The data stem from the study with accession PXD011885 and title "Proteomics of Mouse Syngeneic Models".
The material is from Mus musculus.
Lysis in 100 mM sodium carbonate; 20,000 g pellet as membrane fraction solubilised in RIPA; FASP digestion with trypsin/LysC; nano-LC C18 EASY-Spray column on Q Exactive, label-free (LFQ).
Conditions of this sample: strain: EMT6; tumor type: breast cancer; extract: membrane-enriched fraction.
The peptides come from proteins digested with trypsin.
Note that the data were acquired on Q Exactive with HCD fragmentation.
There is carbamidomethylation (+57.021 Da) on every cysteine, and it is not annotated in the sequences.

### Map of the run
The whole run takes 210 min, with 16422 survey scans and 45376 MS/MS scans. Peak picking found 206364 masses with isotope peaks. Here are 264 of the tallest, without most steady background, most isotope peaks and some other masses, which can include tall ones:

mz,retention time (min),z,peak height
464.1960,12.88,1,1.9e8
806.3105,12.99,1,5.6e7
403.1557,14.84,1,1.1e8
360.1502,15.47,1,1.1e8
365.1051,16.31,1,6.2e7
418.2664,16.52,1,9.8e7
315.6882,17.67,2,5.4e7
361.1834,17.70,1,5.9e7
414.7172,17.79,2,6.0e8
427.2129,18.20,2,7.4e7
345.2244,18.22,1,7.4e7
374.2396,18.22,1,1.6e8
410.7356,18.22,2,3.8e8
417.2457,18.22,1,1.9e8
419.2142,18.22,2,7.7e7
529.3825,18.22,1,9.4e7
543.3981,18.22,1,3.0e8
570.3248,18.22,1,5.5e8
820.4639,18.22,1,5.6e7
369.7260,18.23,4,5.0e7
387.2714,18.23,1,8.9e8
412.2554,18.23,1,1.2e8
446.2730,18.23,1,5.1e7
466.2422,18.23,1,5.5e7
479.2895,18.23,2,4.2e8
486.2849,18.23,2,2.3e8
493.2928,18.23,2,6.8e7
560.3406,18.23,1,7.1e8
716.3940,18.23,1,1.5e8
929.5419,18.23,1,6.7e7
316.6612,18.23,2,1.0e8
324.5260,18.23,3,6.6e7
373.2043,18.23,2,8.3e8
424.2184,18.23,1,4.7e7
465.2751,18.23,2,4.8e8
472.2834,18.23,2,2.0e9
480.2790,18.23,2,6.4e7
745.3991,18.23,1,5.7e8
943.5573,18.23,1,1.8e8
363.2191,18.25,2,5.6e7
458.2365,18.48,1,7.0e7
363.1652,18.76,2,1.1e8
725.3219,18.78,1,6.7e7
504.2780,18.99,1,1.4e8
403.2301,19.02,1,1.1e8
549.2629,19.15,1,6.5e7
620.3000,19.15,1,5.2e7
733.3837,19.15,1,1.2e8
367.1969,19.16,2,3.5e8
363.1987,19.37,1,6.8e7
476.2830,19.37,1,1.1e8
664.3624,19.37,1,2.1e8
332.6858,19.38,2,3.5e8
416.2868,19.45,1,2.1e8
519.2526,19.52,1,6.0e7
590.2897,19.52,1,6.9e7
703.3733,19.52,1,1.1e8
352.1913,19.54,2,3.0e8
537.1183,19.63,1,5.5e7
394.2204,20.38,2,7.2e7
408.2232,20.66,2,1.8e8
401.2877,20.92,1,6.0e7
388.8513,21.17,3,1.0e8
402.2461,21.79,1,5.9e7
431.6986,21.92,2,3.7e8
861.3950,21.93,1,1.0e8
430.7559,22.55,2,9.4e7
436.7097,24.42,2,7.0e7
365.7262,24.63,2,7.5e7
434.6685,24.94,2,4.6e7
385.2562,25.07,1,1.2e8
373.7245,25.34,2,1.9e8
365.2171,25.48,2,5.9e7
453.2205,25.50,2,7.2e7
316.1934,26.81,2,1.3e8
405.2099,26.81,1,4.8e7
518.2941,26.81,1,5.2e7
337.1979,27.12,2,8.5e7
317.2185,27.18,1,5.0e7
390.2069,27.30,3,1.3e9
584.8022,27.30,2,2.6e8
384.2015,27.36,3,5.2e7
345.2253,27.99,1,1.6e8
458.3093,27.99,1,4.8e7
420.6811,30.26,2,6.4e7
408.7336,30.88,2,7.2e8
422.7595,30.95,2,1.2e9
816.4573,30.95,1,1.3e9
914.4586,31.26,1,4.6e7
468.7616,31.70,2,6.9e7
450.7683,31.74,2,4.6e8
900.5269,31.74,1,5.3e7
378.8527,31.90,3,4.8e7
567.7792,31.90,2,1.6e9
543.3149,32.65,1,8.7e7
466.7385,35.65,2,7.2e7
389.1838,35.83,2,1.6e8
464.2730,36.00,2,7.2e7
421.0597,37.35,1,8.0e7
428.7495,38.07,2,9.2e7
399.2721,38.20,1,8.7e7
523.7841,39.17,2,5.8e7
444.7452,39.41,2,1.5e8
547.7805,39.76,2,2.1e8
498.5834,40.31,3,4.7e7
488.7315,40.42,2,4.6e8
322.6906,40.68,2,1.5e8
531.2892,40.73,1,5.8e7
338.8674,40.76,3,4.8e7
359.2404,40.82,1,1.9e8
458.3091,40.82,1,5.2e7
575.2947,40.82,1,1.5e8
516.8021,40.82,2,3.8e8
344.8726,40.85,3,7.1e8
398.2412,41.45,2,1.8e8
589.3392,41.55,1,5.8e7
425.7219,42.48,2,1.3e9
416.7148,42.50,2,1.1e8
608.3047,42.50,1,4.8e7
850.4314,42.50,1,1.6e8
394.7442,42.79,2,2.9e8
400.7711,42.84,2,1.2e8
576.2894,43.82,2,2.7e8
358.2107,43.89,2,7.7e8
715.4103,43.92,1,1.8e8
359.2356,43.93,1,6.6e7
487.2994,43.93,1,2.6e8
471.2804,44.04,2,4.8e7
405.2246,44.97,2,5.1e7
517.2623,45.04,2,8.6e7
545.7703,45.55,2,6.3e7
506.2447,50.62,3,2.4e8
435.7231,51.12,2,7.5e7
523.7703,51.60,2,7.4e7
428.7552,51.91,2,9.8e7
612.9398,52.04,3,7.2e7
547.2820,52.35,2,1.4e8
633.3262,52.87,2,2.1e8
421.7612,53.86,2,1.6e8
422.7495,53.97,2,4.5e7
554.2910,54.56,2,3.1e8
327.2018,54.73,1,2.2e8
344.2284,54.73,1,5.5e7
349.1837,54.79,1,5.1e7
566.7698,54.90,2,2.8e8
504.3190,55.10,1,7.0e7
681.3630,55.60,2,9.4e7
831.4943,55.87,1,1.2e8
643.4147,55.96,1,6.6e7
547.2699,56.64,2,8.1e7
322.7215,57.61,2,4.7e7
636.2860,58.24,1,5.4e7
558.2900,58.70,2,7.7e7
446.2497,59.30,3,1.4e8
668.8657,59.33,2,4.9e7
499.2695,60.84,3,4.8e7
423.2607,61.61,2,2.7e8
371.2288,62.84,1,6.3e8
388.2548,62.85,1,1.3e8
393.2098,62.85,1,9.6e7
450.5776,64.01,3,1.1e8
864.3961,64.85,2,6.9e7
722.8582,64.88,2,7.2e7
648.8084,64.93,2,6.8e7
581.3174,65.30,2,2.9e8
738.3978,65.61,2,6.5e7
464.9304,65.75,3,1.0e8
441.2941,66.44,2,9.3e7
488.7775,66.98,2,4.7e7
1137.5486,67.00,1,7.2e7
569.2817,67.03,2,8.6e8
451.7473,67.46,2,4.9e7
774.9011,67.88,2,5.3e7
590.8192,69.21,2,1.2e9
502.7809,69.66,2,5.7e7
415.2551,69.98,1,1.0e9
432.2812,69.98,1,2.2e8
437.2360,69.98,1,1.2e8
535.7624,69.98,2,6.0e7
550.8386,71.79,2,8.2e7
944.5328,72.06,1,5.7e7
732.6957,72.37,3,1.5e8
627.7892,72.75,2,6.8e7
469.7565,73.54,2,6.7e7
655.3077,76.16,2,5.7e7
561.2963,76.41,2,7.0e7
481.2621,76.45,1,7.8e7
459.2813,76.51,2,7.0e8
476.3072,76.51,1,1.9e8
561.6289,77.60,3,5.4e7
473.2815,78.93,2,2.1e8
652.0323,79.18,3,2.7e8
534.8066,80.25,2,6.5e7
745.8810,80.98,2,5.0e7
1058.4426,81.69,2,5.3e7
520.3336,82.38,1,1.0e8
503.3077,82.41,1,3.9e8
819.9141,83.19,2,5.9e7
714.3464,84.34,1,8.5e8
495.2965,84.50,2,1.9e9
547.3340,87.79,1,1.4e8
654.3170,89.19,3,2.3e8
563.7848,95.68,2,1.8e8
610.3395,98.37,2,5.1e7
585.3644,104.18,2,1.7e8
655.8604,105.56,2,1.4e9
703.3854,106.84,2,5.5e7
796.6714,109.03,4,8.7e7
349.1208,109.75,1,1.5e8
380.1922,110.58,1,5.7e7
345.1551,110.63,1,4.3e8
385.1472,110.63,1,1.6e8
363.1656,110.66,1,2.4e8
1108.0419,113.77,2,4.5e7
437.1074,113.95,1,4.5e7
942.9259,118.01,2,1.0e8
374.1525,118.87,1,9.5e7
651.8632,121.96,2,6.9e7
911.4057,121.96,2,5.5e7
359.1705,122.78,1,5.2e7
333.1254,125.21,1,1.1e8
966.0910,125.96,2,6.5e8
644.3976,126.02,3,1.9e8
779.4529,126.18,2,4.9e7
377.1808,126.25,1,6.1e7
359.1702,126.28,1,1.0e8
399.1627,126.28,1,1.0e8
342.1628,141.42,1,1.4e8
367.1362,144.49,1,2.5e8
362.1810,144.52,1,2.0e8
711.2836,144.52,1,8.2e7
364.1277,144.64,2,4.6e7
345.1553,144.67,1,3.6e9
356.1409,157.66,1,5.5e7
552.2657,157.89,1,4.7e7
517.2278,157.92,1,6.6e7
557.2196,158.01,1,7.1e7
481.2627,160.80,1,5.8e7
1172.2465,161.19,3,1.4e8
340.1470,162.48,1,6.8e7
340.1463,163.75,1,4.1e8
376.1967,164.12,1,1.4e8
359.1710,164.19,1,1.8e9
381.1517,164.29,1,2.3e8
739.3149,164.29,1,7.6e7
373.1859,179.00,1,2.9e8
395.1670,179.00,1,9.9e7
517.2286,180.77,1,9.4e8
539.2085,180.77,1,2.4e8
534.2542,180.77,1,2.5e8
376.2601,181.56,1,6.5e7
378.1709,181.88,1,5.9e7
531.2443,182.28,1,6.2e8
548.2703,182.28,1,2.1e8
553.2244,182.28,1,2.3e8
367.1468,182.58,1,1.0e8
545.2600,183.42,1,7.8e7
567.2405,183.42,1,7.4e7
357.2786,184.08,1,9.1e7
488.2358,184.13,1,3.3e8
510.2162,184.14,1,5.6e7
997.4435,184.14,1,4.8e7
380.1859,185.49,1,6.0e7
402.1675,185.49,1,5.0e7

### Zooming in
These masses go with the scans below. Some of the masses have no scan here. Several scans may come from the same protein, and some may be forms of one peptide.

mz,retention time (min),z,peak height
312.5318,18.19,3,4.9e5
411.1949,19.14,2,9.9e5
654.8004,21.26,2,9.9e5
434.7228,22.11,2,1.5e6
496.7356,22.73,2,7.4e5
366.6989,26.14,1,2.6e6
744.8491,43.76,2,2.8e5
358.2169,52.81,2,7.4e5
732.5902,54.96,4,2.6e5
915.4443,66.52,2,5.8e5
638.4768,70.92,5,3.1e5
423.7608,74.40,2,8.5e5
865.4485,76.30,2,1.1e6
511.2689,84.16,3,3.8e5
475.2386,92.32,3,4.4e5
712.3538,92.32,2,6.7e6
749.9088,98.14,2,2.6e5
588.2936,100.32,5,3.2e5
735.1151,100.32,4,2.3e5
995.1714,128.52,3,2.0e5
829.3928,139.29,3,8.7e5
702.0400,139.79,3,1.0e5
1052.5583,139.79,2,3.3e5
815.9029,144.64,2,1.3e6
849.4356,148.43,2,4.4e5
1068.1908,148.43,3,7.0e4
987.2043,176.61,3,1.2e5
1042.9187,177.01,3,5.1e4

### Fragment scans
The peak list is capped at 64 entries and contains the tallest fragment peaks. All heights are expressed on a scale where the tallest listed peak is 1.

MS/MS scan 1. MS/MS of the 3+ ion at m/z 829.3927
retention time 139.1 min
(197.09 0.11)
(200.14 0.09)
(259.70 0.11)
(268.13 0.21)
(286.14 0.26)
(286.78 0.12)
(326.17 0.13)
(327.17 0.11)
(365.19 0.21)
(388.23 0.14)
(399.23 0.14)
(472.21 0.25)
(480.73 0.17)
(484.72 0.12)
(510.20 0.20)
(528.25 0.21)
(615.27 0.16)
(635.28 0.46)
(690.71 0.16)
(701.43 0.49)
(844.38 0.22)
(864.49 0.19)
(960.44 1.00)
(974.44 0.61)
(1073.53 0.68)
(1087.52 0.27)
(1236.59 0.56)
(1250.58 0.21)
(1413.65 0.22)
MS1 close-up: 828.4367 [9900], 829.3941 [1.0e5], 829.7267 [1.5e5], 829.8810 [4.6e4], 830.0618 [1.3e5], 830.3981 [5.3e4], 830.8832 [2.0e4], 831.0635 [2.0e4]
Proposed peptide: RAEDYPIDLYYLMDLSYSMK
Reliability: high, 99%
Source protein: Integrin beta-1 (Itgb1, P09055)
Peak identities: PID internal 326.17, y3 365.19, b4 472.21, b8^2 480.73, y4 528.25, b5 635.28, b8 960.44, y8 974.44, b9 1073.53, y9 1087.52, b10 1236.59, y10 1250.58, y11 1413.65

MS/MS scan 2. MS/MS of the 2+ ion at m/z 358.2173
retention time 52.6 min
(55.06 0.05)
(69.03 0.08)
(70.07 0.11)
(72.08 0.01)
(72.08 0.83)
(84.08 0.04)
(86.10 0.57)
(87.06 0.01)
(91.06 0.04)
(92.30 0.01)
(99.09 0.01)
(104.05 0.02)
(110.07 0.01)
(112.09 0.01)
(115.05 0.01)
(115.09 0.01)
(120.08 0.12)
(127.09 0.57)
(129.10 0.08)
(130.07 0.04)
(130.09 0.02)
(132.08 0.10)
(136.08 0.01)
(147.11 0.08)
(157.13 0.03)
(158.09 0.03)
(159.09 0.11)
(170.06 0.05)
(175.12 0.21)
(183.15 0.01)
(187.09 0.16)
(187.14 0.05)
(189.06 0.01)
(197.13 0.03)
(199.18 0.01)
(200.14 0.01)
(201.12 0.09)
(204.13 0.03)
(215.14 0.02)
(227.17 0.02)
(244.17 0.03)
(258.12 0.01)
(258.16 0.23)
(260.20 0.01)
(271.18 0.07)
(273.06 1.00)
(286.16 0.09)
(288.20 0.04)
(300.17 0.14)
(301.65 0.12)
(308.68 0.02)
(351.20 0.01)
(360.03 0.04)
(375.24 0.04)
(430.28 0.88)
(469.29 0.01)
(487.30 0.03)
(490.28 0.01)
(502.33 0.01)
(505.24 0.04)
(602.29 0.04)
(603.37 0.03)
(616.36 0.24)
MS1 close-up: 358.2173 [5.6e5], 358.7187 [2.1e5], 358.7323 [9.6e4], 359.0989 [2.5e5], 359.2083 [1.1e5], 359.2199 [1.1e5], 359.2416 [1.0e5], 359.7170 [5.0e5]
Proposed peptide: unassigned

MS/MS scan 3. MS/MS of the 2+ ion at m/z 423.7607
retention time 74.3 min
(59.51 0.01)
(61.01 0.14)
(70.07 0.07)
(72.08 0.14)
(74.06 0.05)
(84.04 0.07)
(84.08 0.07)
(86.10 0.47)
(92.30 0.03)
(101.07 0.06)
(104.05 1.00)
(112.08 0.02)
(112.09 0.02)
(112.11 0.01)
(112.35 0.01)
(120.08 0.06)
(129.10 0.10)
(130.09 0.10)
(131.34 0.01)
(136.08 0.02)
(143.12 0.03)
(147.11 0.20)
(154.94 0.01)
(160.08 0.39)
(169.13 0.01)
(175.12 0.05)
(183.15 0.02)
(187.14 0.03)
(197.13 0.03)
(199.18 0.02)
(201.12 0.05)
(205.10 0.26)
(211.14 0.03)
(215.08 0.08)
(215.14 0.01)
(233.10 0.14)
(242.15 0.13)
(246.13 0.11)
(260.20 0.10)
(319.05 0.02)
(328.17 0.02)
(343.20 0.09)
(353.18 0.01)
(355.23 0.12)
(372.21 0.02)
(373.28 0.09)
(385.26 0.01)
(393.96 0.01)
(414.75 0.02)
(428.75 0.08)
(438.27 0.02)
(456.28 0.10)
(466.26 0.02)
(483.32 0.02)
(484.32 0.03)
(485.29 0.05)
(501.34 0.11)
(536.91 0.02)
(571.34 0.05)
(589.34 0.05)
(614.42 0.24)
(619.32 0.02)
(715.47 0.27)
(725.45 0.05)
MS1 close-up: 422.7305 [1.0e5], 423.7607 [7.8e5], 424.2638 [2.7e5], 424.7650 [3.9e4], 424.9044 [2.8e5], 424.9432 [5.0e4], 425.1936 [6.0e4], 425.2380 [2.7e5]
Proposed peptide: MTLQLIK
Reliability: high, 99%
Source protein: Suppressor of SWI4 1 homolog (Ppan, Q91YU8)
Peak identities: imm. T 74.06, imm. Q-17 84.04, imm. K-17 84.08, imm. L/I 86.10, imm. Q 101.07, imm. M 104.05, y1-18 129.10, y1-17 130.09, y1 147.11, TL-28 internal 187.14, TL-18 internal 197.13, a2 205.10, b2-18 215.08, TL internal 215.14, b2 233.10, LQ internal 242.15, y2 260.20, b3-18 328.17, TLQ internal 343.20, LQL internal 355.23, y3 373.28, precursor-18^2 414.75, TLQL internal 456.28, y4-17 484.32, y4 501.34, y5 614.42, y6 715.47

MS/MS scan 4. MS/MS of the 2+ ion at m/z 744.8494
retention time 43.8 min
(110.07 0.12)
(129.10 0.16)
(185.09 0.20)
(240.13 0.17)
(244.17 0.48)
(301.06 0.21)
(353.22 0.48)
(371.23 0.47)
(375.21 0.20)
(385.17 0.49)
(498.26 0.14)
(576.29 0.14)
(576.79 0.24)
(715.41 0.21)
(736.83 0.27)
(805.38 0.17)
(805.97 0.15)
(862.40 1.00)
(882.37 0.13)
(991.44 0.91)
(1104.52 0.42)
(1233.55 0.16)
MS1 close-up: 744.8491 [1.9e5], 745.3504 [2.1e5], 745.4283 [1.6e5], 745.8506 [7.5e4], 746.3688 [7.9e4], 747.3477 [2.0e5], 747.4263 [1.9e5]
Proposed peptide: SPAELEGGSASEGAAR
Reliability: fairly high, 90%
Source protein: Macrophage colony-stimulating factor 1 (Csf1, P07141)
Peak identities: b2 185.09, b4 385.17, b5 498.26, y9 805.38, y10 862.40, y11 991.44, y12 1104.52, y13 1233.55

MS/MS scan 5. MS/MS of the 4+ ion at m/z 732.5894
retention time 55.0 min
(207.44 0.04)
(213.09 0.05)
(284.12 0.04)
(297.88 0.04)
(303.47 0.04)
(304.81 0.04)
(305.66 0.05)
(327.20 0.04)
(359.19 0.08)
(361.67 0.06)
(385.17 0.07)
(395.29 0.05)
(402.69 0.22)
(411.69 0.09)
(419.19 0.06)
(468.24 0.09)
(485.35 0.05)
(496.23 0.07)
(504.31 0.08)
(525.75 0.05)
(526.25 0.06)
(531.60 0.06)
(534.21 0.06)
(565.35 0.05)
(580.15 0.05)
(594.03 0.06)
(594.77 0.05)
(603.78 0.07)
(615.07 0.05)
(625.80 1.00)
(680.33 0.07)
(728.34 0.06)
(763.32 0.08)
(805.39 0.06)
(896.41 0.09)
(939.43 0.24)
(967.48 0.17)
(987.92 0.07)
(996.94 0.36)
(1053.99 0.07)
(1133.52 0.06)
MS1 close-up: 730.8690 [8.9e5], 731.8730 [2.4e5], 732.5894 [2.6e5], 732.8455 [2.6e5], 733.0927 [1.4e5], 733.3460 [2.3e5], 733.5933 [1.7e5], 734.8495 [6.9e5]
Proposed peptide: SHRDPQTLDSSVGRPEDSSLTQDEDR
Reliability: fairly high, 90%
Source protein: Macrophage colony-stimulating factor 1 (Csf1, P07141)
Peak identities: b7-18^2 402.69, b7^2 411.69, y3 419.19, b8^2 468.24, b4 496.23, b9^2 525.75, b9^2 isotope 526.25, y4 534.21, b11-18^2 603.78, precursor-17^4 728.34, y6 763.32, b17^2 939.43, y18-18^2 987.92, y18^2 996.94, b21^2 1133.52

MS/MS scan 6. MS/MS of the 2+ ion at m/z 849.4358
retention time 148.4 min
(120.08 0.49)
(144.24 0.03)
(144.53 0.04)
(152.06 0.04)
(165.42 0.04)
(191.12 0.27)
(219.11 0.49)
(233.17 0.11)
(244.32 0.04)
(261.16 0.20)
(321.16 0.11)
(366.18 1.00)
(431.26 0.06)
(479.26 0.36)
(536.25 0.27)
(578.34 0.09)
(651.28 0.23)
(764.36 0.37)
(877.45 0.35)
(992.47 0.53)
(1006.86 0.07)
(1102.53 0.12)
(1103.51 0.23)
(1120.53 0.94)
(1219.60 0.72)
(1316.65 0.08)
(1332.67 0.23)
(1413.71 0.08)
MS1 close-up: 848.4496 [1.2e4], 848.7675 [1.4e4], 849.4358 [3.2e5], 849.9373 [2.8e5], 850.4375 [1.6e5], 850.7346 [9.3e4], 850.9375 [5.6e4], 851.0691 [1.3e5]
Proposed peptide: AFFLVQDIIDETMR
Reliability: high, 99%
Source protein: Macrophage colony-stimulating factor 1 (Csf1, P07141)
Peak identities: imm. F 120.08, a2 191.12, b2 219.11, FL-28 internal 233.17, FL internal 261.16, b3 366.18, b4 479.26, y4 536.25, b5 578.34, y5 651.28, y6 764.36, y7 877.45, y8 992.47, y9-18 1102.53, y9-17 1103.51, y9 1120.53, y10 1219.60, y11 1332.67

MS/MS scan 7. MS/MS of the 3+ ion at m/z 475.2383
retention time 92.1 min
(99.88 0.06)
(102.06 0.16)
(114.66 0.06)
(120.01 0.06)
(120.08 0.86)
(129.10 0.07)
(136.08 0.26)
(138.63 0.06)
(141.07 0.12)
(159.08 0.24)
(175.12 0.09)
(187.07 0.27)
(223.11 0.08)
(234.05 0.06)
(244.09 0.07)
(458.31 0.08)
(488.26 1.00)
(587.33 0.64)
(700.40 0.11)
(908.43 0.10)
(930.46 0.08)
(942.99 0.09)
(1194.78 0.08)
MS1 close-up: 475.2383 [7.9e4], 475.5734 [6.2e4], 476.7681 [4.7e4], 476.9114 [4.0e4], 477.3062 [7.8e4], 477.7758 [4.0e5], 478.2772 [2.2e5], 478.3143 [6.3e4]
Proposed peptide: GEFFNELVGQQR
Reliability: fairly high, 90%
Source protein: Integrin beta-1 (Itgb1, P09055)
Peak identities: imm. E 102.06, imm. F 120.08, a2 159.08, y1 175.12, b2 187.07, NE internal 244.09, y4 488.26, y5 587.33, y6 700.40

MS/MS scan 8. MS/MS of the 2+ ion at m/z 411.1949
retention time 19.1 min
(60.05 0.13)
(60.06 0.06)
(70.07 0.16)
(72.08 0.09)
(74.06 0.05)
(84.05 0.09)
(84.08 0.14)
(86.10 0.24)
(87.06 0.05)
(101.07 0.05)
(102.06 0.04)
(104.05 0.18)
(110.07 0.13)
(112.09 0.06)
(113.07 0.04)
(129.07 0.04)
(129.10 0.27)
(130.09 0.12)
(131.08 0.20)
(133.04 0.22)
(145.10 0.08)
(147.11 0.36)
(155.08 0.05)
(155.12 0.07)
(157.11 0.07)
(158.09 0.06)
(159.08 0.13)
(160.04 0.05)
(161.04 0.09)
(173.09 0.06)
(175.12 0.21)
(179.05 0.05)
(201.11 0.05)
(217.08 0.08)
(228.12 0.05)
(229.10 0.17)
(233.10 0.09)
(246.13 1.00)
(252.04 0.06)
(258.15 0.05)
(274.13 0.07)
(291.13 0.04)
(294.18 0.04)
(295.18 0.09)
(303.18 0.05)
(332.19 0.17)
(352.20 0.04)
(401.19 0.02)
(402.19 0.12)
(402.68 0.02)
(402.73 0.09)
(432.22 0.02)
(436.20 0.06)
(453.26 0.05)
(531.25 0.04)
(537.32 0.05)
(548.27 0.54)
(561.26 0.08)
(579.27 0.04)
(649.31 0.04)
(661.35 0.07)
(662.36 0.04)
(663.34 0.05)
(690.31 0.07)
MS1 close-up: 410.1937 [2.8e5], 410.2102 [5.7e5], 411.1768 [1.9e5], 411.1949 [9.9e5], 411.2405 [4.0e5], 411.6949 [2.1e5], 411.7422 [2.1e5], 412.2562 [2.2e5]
Proposed peptide: CISEGQK
Reliability: high, 98%
Source protein: Cell growth-regulating nucleolar protein (Lyar, Q08288)
Peak identities: imm. S 60.05, imm. E-18 84.05, imm. K-17 84.08, imm. L/I 86.10, imm. Q 101.07, imm. E 102.06, y1-18 129.10, y1-17 130.09, a1 133.04, y1 147.11, SE internal 217.08, a2 246.13, y2-17 258.15, y3 332.19, precursor-18^2 402.19, precursor-17^2 402.68, y5 548.27, y6 661.35

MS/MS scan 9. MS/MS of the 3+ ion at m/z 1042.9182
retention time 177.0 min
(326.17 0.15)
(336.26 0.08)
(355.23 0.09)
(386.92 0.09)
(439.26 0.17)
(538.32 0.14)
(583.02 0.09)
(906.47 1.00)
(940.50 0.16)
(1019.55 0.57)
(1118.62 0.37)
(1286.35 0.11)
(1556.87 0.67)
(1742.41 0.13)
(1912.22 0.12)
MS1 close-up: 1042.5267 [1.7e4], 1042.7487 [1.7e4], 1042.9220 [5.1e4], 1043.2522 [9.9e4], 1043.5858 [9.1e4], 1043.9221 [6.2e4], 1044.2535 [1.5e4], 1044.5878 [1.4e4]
Proposed peptide: AGLLSVVVDTLSSNTIPDILVIPVGISYDR
Reliability: low, 60%
Source protein: Glycerol-3-phosphate acyltransferase 1, mitochondrial (Gpam, Q61586), if the peptide is right
Peak identities: IPD internal 326.17, b4 355.23, IPDI internal 439.26, PDILV internal 538.32, y8 906.47, y9 1019.55, y10 1118.62, y14 1556.87

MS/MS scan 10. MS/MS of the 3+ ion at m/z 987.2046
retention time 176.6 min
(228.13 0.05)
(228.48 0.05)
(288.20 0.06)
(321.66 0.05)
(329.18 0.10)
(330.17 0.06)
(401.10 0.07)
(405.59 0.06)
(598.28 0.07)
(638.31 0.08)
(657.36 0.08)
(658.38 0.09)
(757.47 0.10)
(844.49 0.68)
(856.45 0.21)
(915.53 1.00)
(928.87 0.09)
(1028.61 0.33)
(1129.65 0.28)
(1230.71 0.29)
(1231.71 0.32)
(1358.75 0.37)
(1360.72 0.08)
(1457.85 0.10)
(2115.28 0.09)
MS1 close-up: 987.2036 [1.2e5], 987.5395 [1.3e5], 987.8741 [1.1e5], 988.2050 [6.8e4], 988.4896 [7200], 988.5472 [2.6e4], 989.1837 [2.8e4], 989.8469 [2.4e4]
Proposed peptide: SLSELSGTVAQTVTQVQTTLASVQELLR
Reliability: fairly high, 90%
Source protein: Peroxisomal membrane protein PEX14 (Pex14, Q9R0A0)
Peak identities: QV internal 228.13, y2 288.20, QTV internal 329.18, LSE internal 330.17, y5 658.38, y6 757.47, y7 844.49, b9-18 856.45, y8 915.53, y9 1028.61, y10 1129.65, y11 1230.71, y11 isotope 1231.71, y12 1358.75, y13 1457.85

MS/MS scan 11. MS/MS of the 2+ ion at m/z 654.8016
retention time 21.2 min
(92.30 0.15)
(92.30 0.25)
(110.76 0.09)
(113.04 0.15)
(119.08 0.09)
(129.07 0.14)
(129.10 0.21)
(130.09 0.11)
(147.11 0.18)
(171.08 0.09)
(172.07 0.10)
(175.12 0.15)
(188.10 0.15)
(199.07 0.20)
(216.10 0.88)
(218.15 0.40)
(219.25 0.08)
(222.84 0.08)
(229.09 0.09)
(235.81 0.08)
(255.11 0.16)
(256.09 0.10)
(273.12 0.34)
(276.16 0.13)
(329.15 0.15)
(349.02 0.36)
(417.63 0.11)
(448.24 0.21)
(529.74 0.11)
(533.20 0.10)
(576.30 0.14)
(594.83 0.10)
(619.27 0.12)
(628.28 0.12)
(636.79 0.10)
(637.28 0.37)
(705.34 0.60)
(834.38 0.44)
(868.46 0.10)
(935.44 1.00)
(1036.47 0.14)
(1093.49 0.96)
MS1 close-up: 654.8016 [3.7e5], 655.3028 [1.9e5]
Proposed peptide: TNGTTEEQTEAK
Reliability: high, 99%
Source protein: Cell growth-regulating nucleolar protein (Lyar, Q08288)
Peak identities: y1-18 129.10, y1-17 130.09, y1 147.11, NG internal 172.07, a2 188.10, b2-17 199.07, b2 216.10, y2 218.15, b3-18 255.11, b3-17 256.09, b3 273.12, y4 448.24, y5 576.30, y6 705.34, y7 834.38, y8 935.44, y9 1036.47, y10 1093.49

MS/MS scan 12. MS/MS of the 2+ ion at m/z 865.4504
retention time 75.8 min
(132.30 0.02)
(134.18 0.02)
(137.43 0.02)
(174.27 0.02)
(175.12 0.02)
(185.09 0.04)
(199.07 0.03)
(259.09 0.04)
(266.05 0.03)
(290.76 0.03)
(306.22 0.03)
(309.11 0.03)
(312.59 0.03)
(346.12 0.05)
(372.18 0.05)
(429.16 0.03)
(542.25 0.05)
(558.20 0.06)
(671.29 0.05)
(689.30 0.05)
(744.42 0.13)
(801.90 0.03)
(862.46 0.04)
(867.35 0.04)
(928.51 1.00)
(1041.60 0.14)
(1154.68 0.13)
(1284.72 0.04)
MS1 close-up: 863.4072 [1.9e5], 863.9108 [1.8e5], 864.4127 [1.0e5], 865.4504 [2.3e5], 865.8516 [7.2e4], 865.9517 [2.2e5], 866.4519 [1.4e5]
Proposed peptide: ETSEELLPSPTATQVK
Reliability: fairly high, 90%
Source protein: NADH dehydrogenase [ubiquinone] 1 alpha subcomplex assembly factor 2 (Ndufaf2, Q59J78)
Peak identities: PS internal 185.09, EE internal 259.09, SEE internal 346.12, EEL internal 372.18, b4-18 429.16, b5-18 558.20, b6-18 671.29, b6 689.30, y7 744.42, y9 928.51, y10 1041.60, y11 1154.68

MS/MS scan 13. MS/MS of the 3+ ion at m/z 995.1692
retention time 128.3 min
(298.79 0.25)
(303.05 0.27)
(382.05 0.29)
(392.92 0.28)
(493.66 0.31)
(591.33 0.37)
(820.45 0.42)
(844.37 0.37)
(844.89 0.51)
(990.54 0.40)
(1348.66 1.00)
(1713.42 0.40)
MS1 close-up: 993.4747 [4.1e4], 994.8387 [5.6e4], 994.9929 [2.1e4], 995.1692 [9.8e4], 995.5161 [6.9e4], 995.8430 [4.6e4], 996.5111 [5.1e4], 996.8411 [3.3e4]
Proposed peptide: QLYNLDIIQQEYINDEGLTQTELTK picked at isotope +1
Reliability: very low, 25%
Close rivals: QLYN(deam)LDIIQQEYINDEGLTQTELTK - very low, 20%; QLYNLDIIQ(deam)QEYINDEGLTQTELTK - very low, 5%; QLYNLDIIQQ(deam)EYINDEGLTQTELTK - very low, 5%
Deamidation and a 13C precursor both add about 1 Da.
Source protein: WD repeat-containing protein 75 (Wdr75, Q3U821), if the peptide is right
Peak identities, taking the likeliest candidate: y5 591.33, y7 820.45, y9 990.54, y12 1348.66

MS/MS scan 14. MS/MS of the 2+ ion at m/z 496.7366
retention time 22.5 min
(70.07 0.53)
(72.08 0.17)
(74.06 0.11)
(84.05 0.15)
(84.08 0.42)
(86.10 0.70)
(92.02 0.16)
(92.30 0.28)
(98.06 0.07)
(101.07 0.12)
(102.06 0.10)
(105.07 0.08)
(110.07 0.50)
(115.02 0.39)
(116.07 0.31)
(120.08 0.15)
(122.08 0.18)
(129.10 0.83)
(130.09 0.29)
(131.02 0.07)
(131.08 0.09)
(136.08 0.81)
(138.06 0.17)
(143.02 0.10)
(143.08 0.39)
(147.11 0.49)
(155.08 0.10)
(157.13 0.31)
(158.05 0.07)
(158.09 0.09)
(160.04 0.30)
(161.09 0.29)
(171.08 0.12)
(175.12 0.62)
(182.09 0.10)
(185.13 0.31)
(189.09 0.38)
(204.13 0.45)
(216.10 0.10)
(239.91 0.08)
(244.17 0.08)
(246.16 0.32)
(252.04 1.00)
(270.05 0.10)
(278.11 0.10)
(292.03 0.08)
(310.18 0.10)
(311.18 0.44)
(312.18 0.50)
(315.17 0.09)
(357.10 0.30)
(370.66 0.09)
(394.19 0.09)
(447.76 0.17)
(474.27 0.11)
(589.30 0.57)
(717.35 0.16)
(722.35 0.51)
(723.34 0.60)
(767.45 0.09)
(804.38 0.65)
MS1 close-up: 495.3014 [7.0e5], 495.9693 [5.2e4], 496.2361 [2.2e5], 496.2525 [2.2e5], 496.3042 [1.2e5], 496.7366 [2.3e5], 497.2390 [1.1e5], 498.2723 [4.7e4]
Proposed peptide: STSQDVEAR
Reliability: high, 99%
Source protein: WD repeat-containing protein 75 (Wdr75, Q3U821)
Peak identities: imm. V 72.08, imm. T 74.06, imm. E-18 84.05, imm. Q 101.07, imm. E 102.06, y1-17 158.09, a2 161.09, b2-18 171.08, y1 175.12, b2 189.09, y2 246.16, y7-17^2 394.19, y4 474.27, y5 589.30, y6 717.35, y7 804.38

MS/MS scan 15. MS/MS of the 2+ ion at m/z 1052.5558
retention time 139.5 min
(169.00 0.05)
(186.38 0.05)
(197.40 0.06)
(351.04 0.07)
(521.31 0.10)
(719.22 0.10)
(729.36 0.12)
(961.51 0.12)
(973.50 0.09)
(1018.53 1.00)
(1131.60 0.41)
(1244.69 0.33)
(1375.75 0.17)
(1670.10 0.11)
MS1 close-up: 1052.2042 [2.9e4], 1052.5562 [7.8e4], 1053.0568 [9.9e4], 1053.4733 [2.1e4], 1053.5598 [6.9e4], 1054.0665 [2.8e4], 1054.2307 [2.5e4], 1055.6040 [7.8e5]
Proposed peptide: AASEGLSLMLIGPEDVINFK
Reliability: fairly high, 90%
Source protein: ATP-dependent RNA helicase DDX24 (Ddx24, Q9ESV0)
Peak identities: y4 521.31, y8 961.51, b10 973.50, y9 1018.53, y10 1131.60, y11 1244.69, y12 1375.75

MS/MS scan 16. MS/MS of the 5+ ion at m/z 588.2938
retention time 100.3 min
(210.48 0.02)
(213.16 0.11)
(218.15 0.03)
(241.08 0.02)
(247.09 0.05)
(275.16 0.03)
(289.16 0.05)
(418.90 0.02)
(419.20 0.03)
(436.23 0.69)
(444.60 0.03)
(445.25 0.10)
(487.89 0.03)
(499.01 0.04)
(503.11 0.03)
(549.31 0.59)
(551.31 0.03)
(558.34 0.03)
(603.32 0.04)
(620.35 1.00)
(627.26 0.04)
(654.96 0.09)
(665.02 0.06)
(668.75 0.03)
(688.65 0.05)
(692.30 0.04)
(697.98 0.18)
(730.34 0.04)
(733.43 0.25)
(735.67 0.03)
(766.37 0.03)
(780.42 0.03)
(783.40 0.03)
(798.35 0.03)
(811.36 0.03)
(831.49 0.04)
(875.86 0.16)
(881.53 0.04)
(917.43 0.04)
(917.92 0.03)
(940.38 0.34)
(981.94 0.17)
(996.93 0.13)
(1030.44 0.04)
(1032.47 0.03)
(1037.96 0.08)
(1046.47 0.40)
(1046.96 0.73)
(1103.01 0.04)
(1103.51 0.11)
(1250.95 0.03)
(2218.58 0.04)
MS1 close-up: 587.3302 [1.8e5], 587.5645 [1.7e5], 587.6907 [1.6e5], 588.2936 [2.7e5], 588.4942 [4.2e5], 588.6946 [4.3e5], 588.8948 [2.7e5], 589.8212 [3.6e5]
Proposed peptide: VIAQYHAVMNDHHTSEEELLAIFNR
Reliability: fairly high, 90%
Source protein: Cell growth-regulating nucleolar protein (Lyar, Q08288)
Peak identities: b2 213.16, y4^2 275.16, y2 289.16, y3-17 419.20, y3 436.23, y4 549.31, y5-17 603.32, y5 620.35, b17^3 654.96, b18^3 697.98, y6 733.43, b19^3 735.67, b16^2 917.43, b17^2 981.94, b18-17^2 1037.96, b18^2 1046.47, b18^2 isotope 1046.96, b19^2 1103.01

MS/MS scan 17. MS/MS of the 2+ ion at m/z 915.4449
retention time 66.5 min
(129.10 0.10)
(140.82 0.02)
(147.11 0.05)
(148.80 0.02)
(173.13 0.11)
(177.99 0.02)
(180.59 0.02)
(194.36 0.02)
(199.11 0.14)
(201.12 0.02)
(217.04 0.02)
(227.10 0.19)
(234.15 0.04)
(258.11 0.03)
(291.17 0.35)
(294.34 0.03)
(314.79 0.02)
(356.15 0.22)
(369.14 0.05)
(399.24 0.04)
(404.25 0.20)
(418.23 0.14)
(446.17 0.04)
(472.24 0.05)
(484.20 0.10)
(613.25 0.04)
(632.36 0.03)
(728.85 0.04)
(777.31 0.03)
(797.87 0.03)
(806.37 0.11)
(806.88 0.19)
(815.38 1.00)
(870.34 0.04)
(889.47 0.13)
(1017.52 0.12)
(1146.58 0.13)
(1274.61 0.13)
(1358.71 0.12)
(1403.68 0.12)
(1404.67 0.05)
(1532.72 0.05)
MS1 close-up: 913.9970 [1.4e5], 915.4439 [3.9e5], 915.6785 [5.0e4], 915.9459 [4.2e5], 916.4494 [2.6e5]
Proposed peptide: SLPEEQEQEQEVIGSK
Reliability: high, 99%
Source protein: Neurogenic locus notch homolog protein 2 (Notch2, O35516)
Peak identities: y1-18 129.10, y1 147.11, a2 173.13, PE-28 internal 199.11, b2 201.12, PE internal 227.10, y2 234.15, EQ internal 258.11, y3 291.17, PEE internal 356.15, y4 404.25, PEEQ internal 484.20, PEEQE internal 613.25, y6 632.36, y14-18^2 806.37, y14-17^2 806.88, y14^2 815.38, y8 889.47, y9 1017.52, y10 1146.58, y11 1274.61, y12 1403.68, y13 1532.72

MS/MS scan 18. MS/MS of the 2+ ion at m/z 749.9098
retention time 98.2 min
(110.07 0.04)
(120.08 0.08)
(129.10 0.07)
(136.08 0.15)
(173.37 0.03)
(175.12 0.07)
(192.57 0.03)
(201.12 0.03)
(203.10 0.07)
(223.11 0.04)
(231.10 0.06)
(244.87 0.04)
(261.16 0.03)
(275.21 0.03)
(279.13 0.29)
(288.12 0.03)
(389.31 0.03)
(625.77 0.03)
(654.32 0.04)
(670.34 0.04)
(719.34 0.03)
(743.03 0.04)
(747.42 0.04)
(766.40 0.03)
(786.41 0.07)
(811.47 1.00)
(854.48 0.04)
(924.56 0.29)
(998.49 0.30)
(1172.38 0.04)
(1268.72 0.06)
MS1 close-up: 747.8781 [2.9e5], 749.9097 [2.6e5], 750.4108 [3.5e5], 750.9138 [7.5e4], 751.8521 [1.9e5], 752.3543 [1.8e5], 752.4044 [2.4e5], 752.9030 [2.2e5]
Proposed peptide: TEGSSLLPSELPLR
Reliability: fairly high, 90%
Source protein: Macrophage colony-stimulating factor 1 (Csf1, P07141)
Peak identities: y1 175.12, SL internal 201.12, a2 203.10, b2 231.10, b3 288.12, b7-18 670.34, y7 811.47, y8 924.56, y12 1268.72

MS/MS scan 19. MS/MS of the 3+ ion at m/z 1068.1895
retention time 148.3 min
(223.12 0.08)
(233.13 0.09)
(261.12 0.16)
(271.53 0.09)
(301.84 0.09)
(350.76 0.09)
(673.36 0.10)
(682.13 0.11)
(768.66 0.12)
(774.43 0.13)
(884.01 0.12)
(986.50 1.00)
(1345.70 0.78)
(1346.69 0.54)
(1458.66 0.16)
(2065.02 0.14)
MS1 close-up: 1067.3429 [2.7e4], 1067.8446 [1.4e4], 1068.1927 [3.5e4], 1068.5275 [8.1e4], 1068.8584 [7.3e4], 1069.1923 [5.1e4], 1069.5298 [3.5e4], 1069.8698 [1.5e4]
Proposed peptide: STTDILMETQEQFYGLPYVPDTAWQLR
Reliability: low, 60%
Source protein: Mitochondrial intermediate peptidase (Mipep, A6H611), if the peptide is right
Peak identities: PY-28 internal 233.13, PY internal 261.12, y11^2 673.36, y6 774.43, y8 986.50, y11 1345.70, y17-18 2065.02

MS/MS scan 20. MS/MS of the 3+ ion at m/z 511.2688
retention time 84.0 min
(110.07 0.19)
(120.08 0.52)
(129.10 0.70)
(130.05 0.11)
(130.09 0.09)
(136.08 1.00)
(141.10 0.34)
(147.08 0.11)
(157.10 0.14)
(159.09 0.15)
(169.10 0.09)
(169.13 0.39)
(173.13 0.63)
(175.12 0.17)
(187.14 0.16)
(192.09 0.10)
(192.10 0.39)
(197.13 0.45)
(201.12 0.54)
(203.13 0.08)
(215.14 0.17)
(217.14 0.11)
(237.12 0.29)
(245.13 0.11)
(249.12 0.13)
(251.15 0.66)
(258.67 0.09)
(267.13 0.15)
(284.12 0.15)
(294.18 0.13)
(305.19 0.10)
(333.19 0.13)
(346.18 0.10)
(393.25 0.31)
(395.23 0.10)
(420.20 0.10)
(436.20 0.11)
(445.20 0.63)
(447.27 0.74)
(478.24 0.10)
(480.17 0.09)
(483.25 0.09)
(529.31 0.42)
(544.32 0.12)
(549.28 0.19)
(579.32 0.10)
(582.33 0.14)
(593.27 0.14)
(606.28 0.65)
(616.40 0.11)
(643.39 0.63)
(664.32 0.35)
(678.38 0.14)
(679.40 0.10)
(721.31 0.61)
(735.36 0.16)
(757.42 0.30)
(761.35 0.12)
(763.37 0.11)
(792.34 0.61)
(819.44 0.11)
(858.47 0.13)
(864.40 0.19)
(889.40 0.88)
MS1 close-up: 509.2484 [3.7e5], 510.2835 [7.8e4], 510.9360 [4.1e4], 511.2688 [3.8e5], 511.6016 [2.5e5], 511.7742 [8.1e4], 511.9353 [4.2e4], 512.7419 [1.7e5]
Proposed peptide: LHPVPVPADWMNR
Reliability: high, 99%
Source protein: Neurogenic locus notch homolog protein 2 (Notch2, O35516)
Peak identities: imm. H 110.07, imm. W 159.09, y1 175.12, b2 251.15, PAD internal 284.12, PVP internal 294.18, PVPV internal 393.25, y3 420.20, y7-18^2 436.20, y7^2 445.20, b4 447.27, b5 544.32, y4 606.28, b6 643.39, y5 721.31, y6 792.34, y7 889.40

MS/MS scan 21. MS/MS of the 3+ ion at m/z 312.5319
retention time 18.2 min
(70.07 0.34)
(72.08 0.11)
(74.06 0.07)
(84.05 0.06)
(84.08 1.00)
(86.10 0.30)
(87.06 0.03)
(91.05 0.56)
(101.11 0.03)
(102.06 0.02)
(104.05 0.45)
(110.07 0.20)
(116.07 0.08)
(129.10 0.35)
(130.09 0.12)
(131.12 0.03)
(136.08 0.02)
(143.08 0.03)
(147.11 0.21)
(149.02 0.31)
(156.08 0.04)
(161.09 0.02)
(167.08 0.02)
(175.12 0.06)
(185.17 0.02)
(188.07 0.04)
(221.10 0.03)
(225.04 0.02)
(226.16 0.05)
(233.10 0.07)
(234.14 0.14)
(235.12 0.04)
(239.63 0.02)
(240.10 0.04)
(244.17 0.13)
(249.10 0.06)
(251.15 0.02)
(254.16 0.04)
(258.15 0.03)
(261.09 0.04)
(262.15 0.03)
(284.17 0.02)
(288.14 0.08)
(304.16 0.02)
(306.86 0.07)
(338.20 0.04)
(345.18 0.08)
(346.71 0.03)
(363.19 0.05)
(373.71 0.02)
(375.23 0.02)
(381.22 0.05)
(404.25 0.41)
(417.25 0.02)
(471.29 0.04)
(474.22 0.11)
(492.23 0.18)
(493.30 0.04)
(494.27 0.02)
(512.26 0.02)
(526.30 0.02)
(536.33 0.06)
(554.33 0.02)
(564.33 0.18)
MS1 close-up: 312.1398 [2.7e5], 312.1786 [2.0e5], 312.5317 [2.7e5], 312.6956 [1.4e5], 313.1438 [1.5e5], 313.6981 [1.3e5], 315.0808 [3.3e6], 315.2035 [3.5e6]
Proposed peptide: KPRPAAAPK
Reliability: high, 98%
Source protein: Protein SET (Set, Q9EQU5)
Peak identities: imm. P 70.07, y1^2 74.06, imm. K-17 84.08, a1 101.11, y1-18 129.10, y1-17 130.09, y1 147.11, b2 226.16, y2 244.17, precursor-17^3 306.86, b7-17^2 338.20, b7^2 346.71, y8^2 404.25, y6 554.33, PRPAAA internal 564.33

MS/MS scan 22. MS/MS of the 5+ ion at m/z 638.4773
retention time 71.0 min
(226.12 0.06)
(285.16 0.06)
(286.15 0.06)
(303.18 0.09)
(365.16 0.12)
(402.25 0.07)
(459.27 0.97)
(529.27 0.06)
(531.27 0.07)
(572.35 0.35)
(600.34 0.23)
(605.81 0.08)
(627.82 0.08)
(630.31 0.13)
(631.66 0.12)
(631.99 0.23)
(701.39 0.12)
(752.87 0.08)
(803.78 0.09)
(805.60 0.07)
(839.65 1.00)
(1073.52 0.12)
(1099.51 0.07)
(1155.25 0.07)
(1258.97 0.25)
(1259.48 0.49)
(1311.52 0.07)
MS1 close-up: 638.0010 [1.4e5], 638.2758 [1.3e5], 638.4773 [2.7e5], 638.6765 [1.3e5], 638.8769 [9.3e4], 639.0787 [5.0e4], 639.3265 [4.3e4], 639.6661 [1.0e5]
Proposed peptide: REDKEDEDDEDDDVSHVDEEDVLGVQR picked at isotope +1
Reliability: fairly high, 90%
Source protein: Peroxisomal membrane protein PEX14 (Pex14, Q9R0A0)
Peak identities: GVQ internal 285.16, b2 286.15, y2 303.18, y3 402.25, y4 459.27, b4 529.27, y5 572.35, b21^3 839.65, b21^2 1258.97, b21^2 isotope 1259.48

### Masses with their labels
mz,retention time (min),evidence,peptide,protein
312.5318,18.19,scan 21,KPRPAAAPK,Set
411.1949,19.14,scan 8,CISEGQK,Lyar
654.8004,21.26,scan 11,TNGTTEEQTEAK,Lyar
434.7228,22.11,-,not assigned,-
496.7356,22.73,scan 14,STSQDVEAR,Wdr75
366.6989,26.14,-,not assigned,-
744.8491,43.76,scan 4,SPAELEGGSASEGAAR,Csf1
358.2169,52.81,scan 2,not assigned,-
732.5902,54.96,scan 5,SHRDPQTLDSSVGRPEDSSLTQDEDR,Csf1
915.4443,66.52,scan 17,SLPEEQEQEQEVIGSK,Notch2
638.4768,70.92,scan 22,REDKEDEDDEDDDVSHVDEEDVLGVQR picked at isotope +1,Pex14
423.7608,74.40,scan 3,MTLQLIK,Ppan
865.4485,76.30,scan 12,ETSEELLPSPTATQVK,Ndufaf2
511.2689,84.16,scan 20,LHPVPVPADWMNR,Notch2
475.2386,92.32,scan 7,GEFFNELVGQQR,Itgb1
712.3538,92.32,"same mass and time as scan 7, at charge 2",GEFFNELVGQQR,Itgb1
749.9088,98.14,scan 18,TEGSSLLPSELPLR,Csf1
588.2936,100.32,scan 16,VIAQYHAVMNDHHTSEEELLAIFNR,Lyar
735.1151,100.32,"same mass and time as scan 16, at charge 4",VIAQYHAVMNDHHTSEEELLAIFNR,Lyar
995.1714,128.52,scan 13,QLYNLDIIQQEYINDEGLTQTELTK picked at isotope +1 (only a guess),"Wdr75, if the peptide is right"
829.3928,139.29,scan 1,RAEDYPIDLYYLMDLSYSMK,Itgb1
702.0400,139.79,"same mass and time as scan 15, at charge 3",AASEGLSLMLIGPEDVINFK,Ddx24
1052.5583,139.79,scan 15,AASEGLSLMLIGPEDVINFK,Ddx24
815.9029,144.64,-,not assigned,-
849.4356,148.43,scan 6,AFFLVQDIIDETMR,Csf1
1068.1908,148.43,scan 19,STTDILMETQEQFYGLPYVPDTAWQLR (uncertain),"Mipep, if the peptide is right"
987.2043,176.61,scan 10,SLSELSGTVAQTVTQVQTTLASVQELLR,Pex14
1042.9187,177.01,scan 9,AGLLSVVVDTLSSNTIPDILVIPVGISYDR (uncertain),"Gpam, if the peptide is right"

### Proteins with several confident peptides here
- Scans 1 and 7: 2 peptides of Integrin beta-1 (Itgb1, P09055). These scans cover residues 137-156 and 229-240 of its 798 residues.
- Scans 4, 5, 6 and 18: 4 peptides of Macrophage colony-stimulating factor 1 (Csf1, P07141). These scans cover residues 85-98, 229-242, 448-463 and 521-546 of its 552 residues.
- Scans 8, 11 and 16: 3 peptides of Cell growth-regulating nucleolar protein (Lyar, Q08288). These scans cover residues 51-57, 171-182 and 345-369 of its 388 residues.
- Scans 10 and 22: 2 peptides of Peroxisomal membrane protein PEX14 (Pex14, Q9R0A0). These scans cover residues 151-178 and 320-346 of its 376 residues.
- Scans 17 and 20: 2 peptides of Neurogenic locus notch homolog protein 2 (Notch2, O35516). These scans cover residues 1609-1624 and 2245-2257 of its 2473 residues.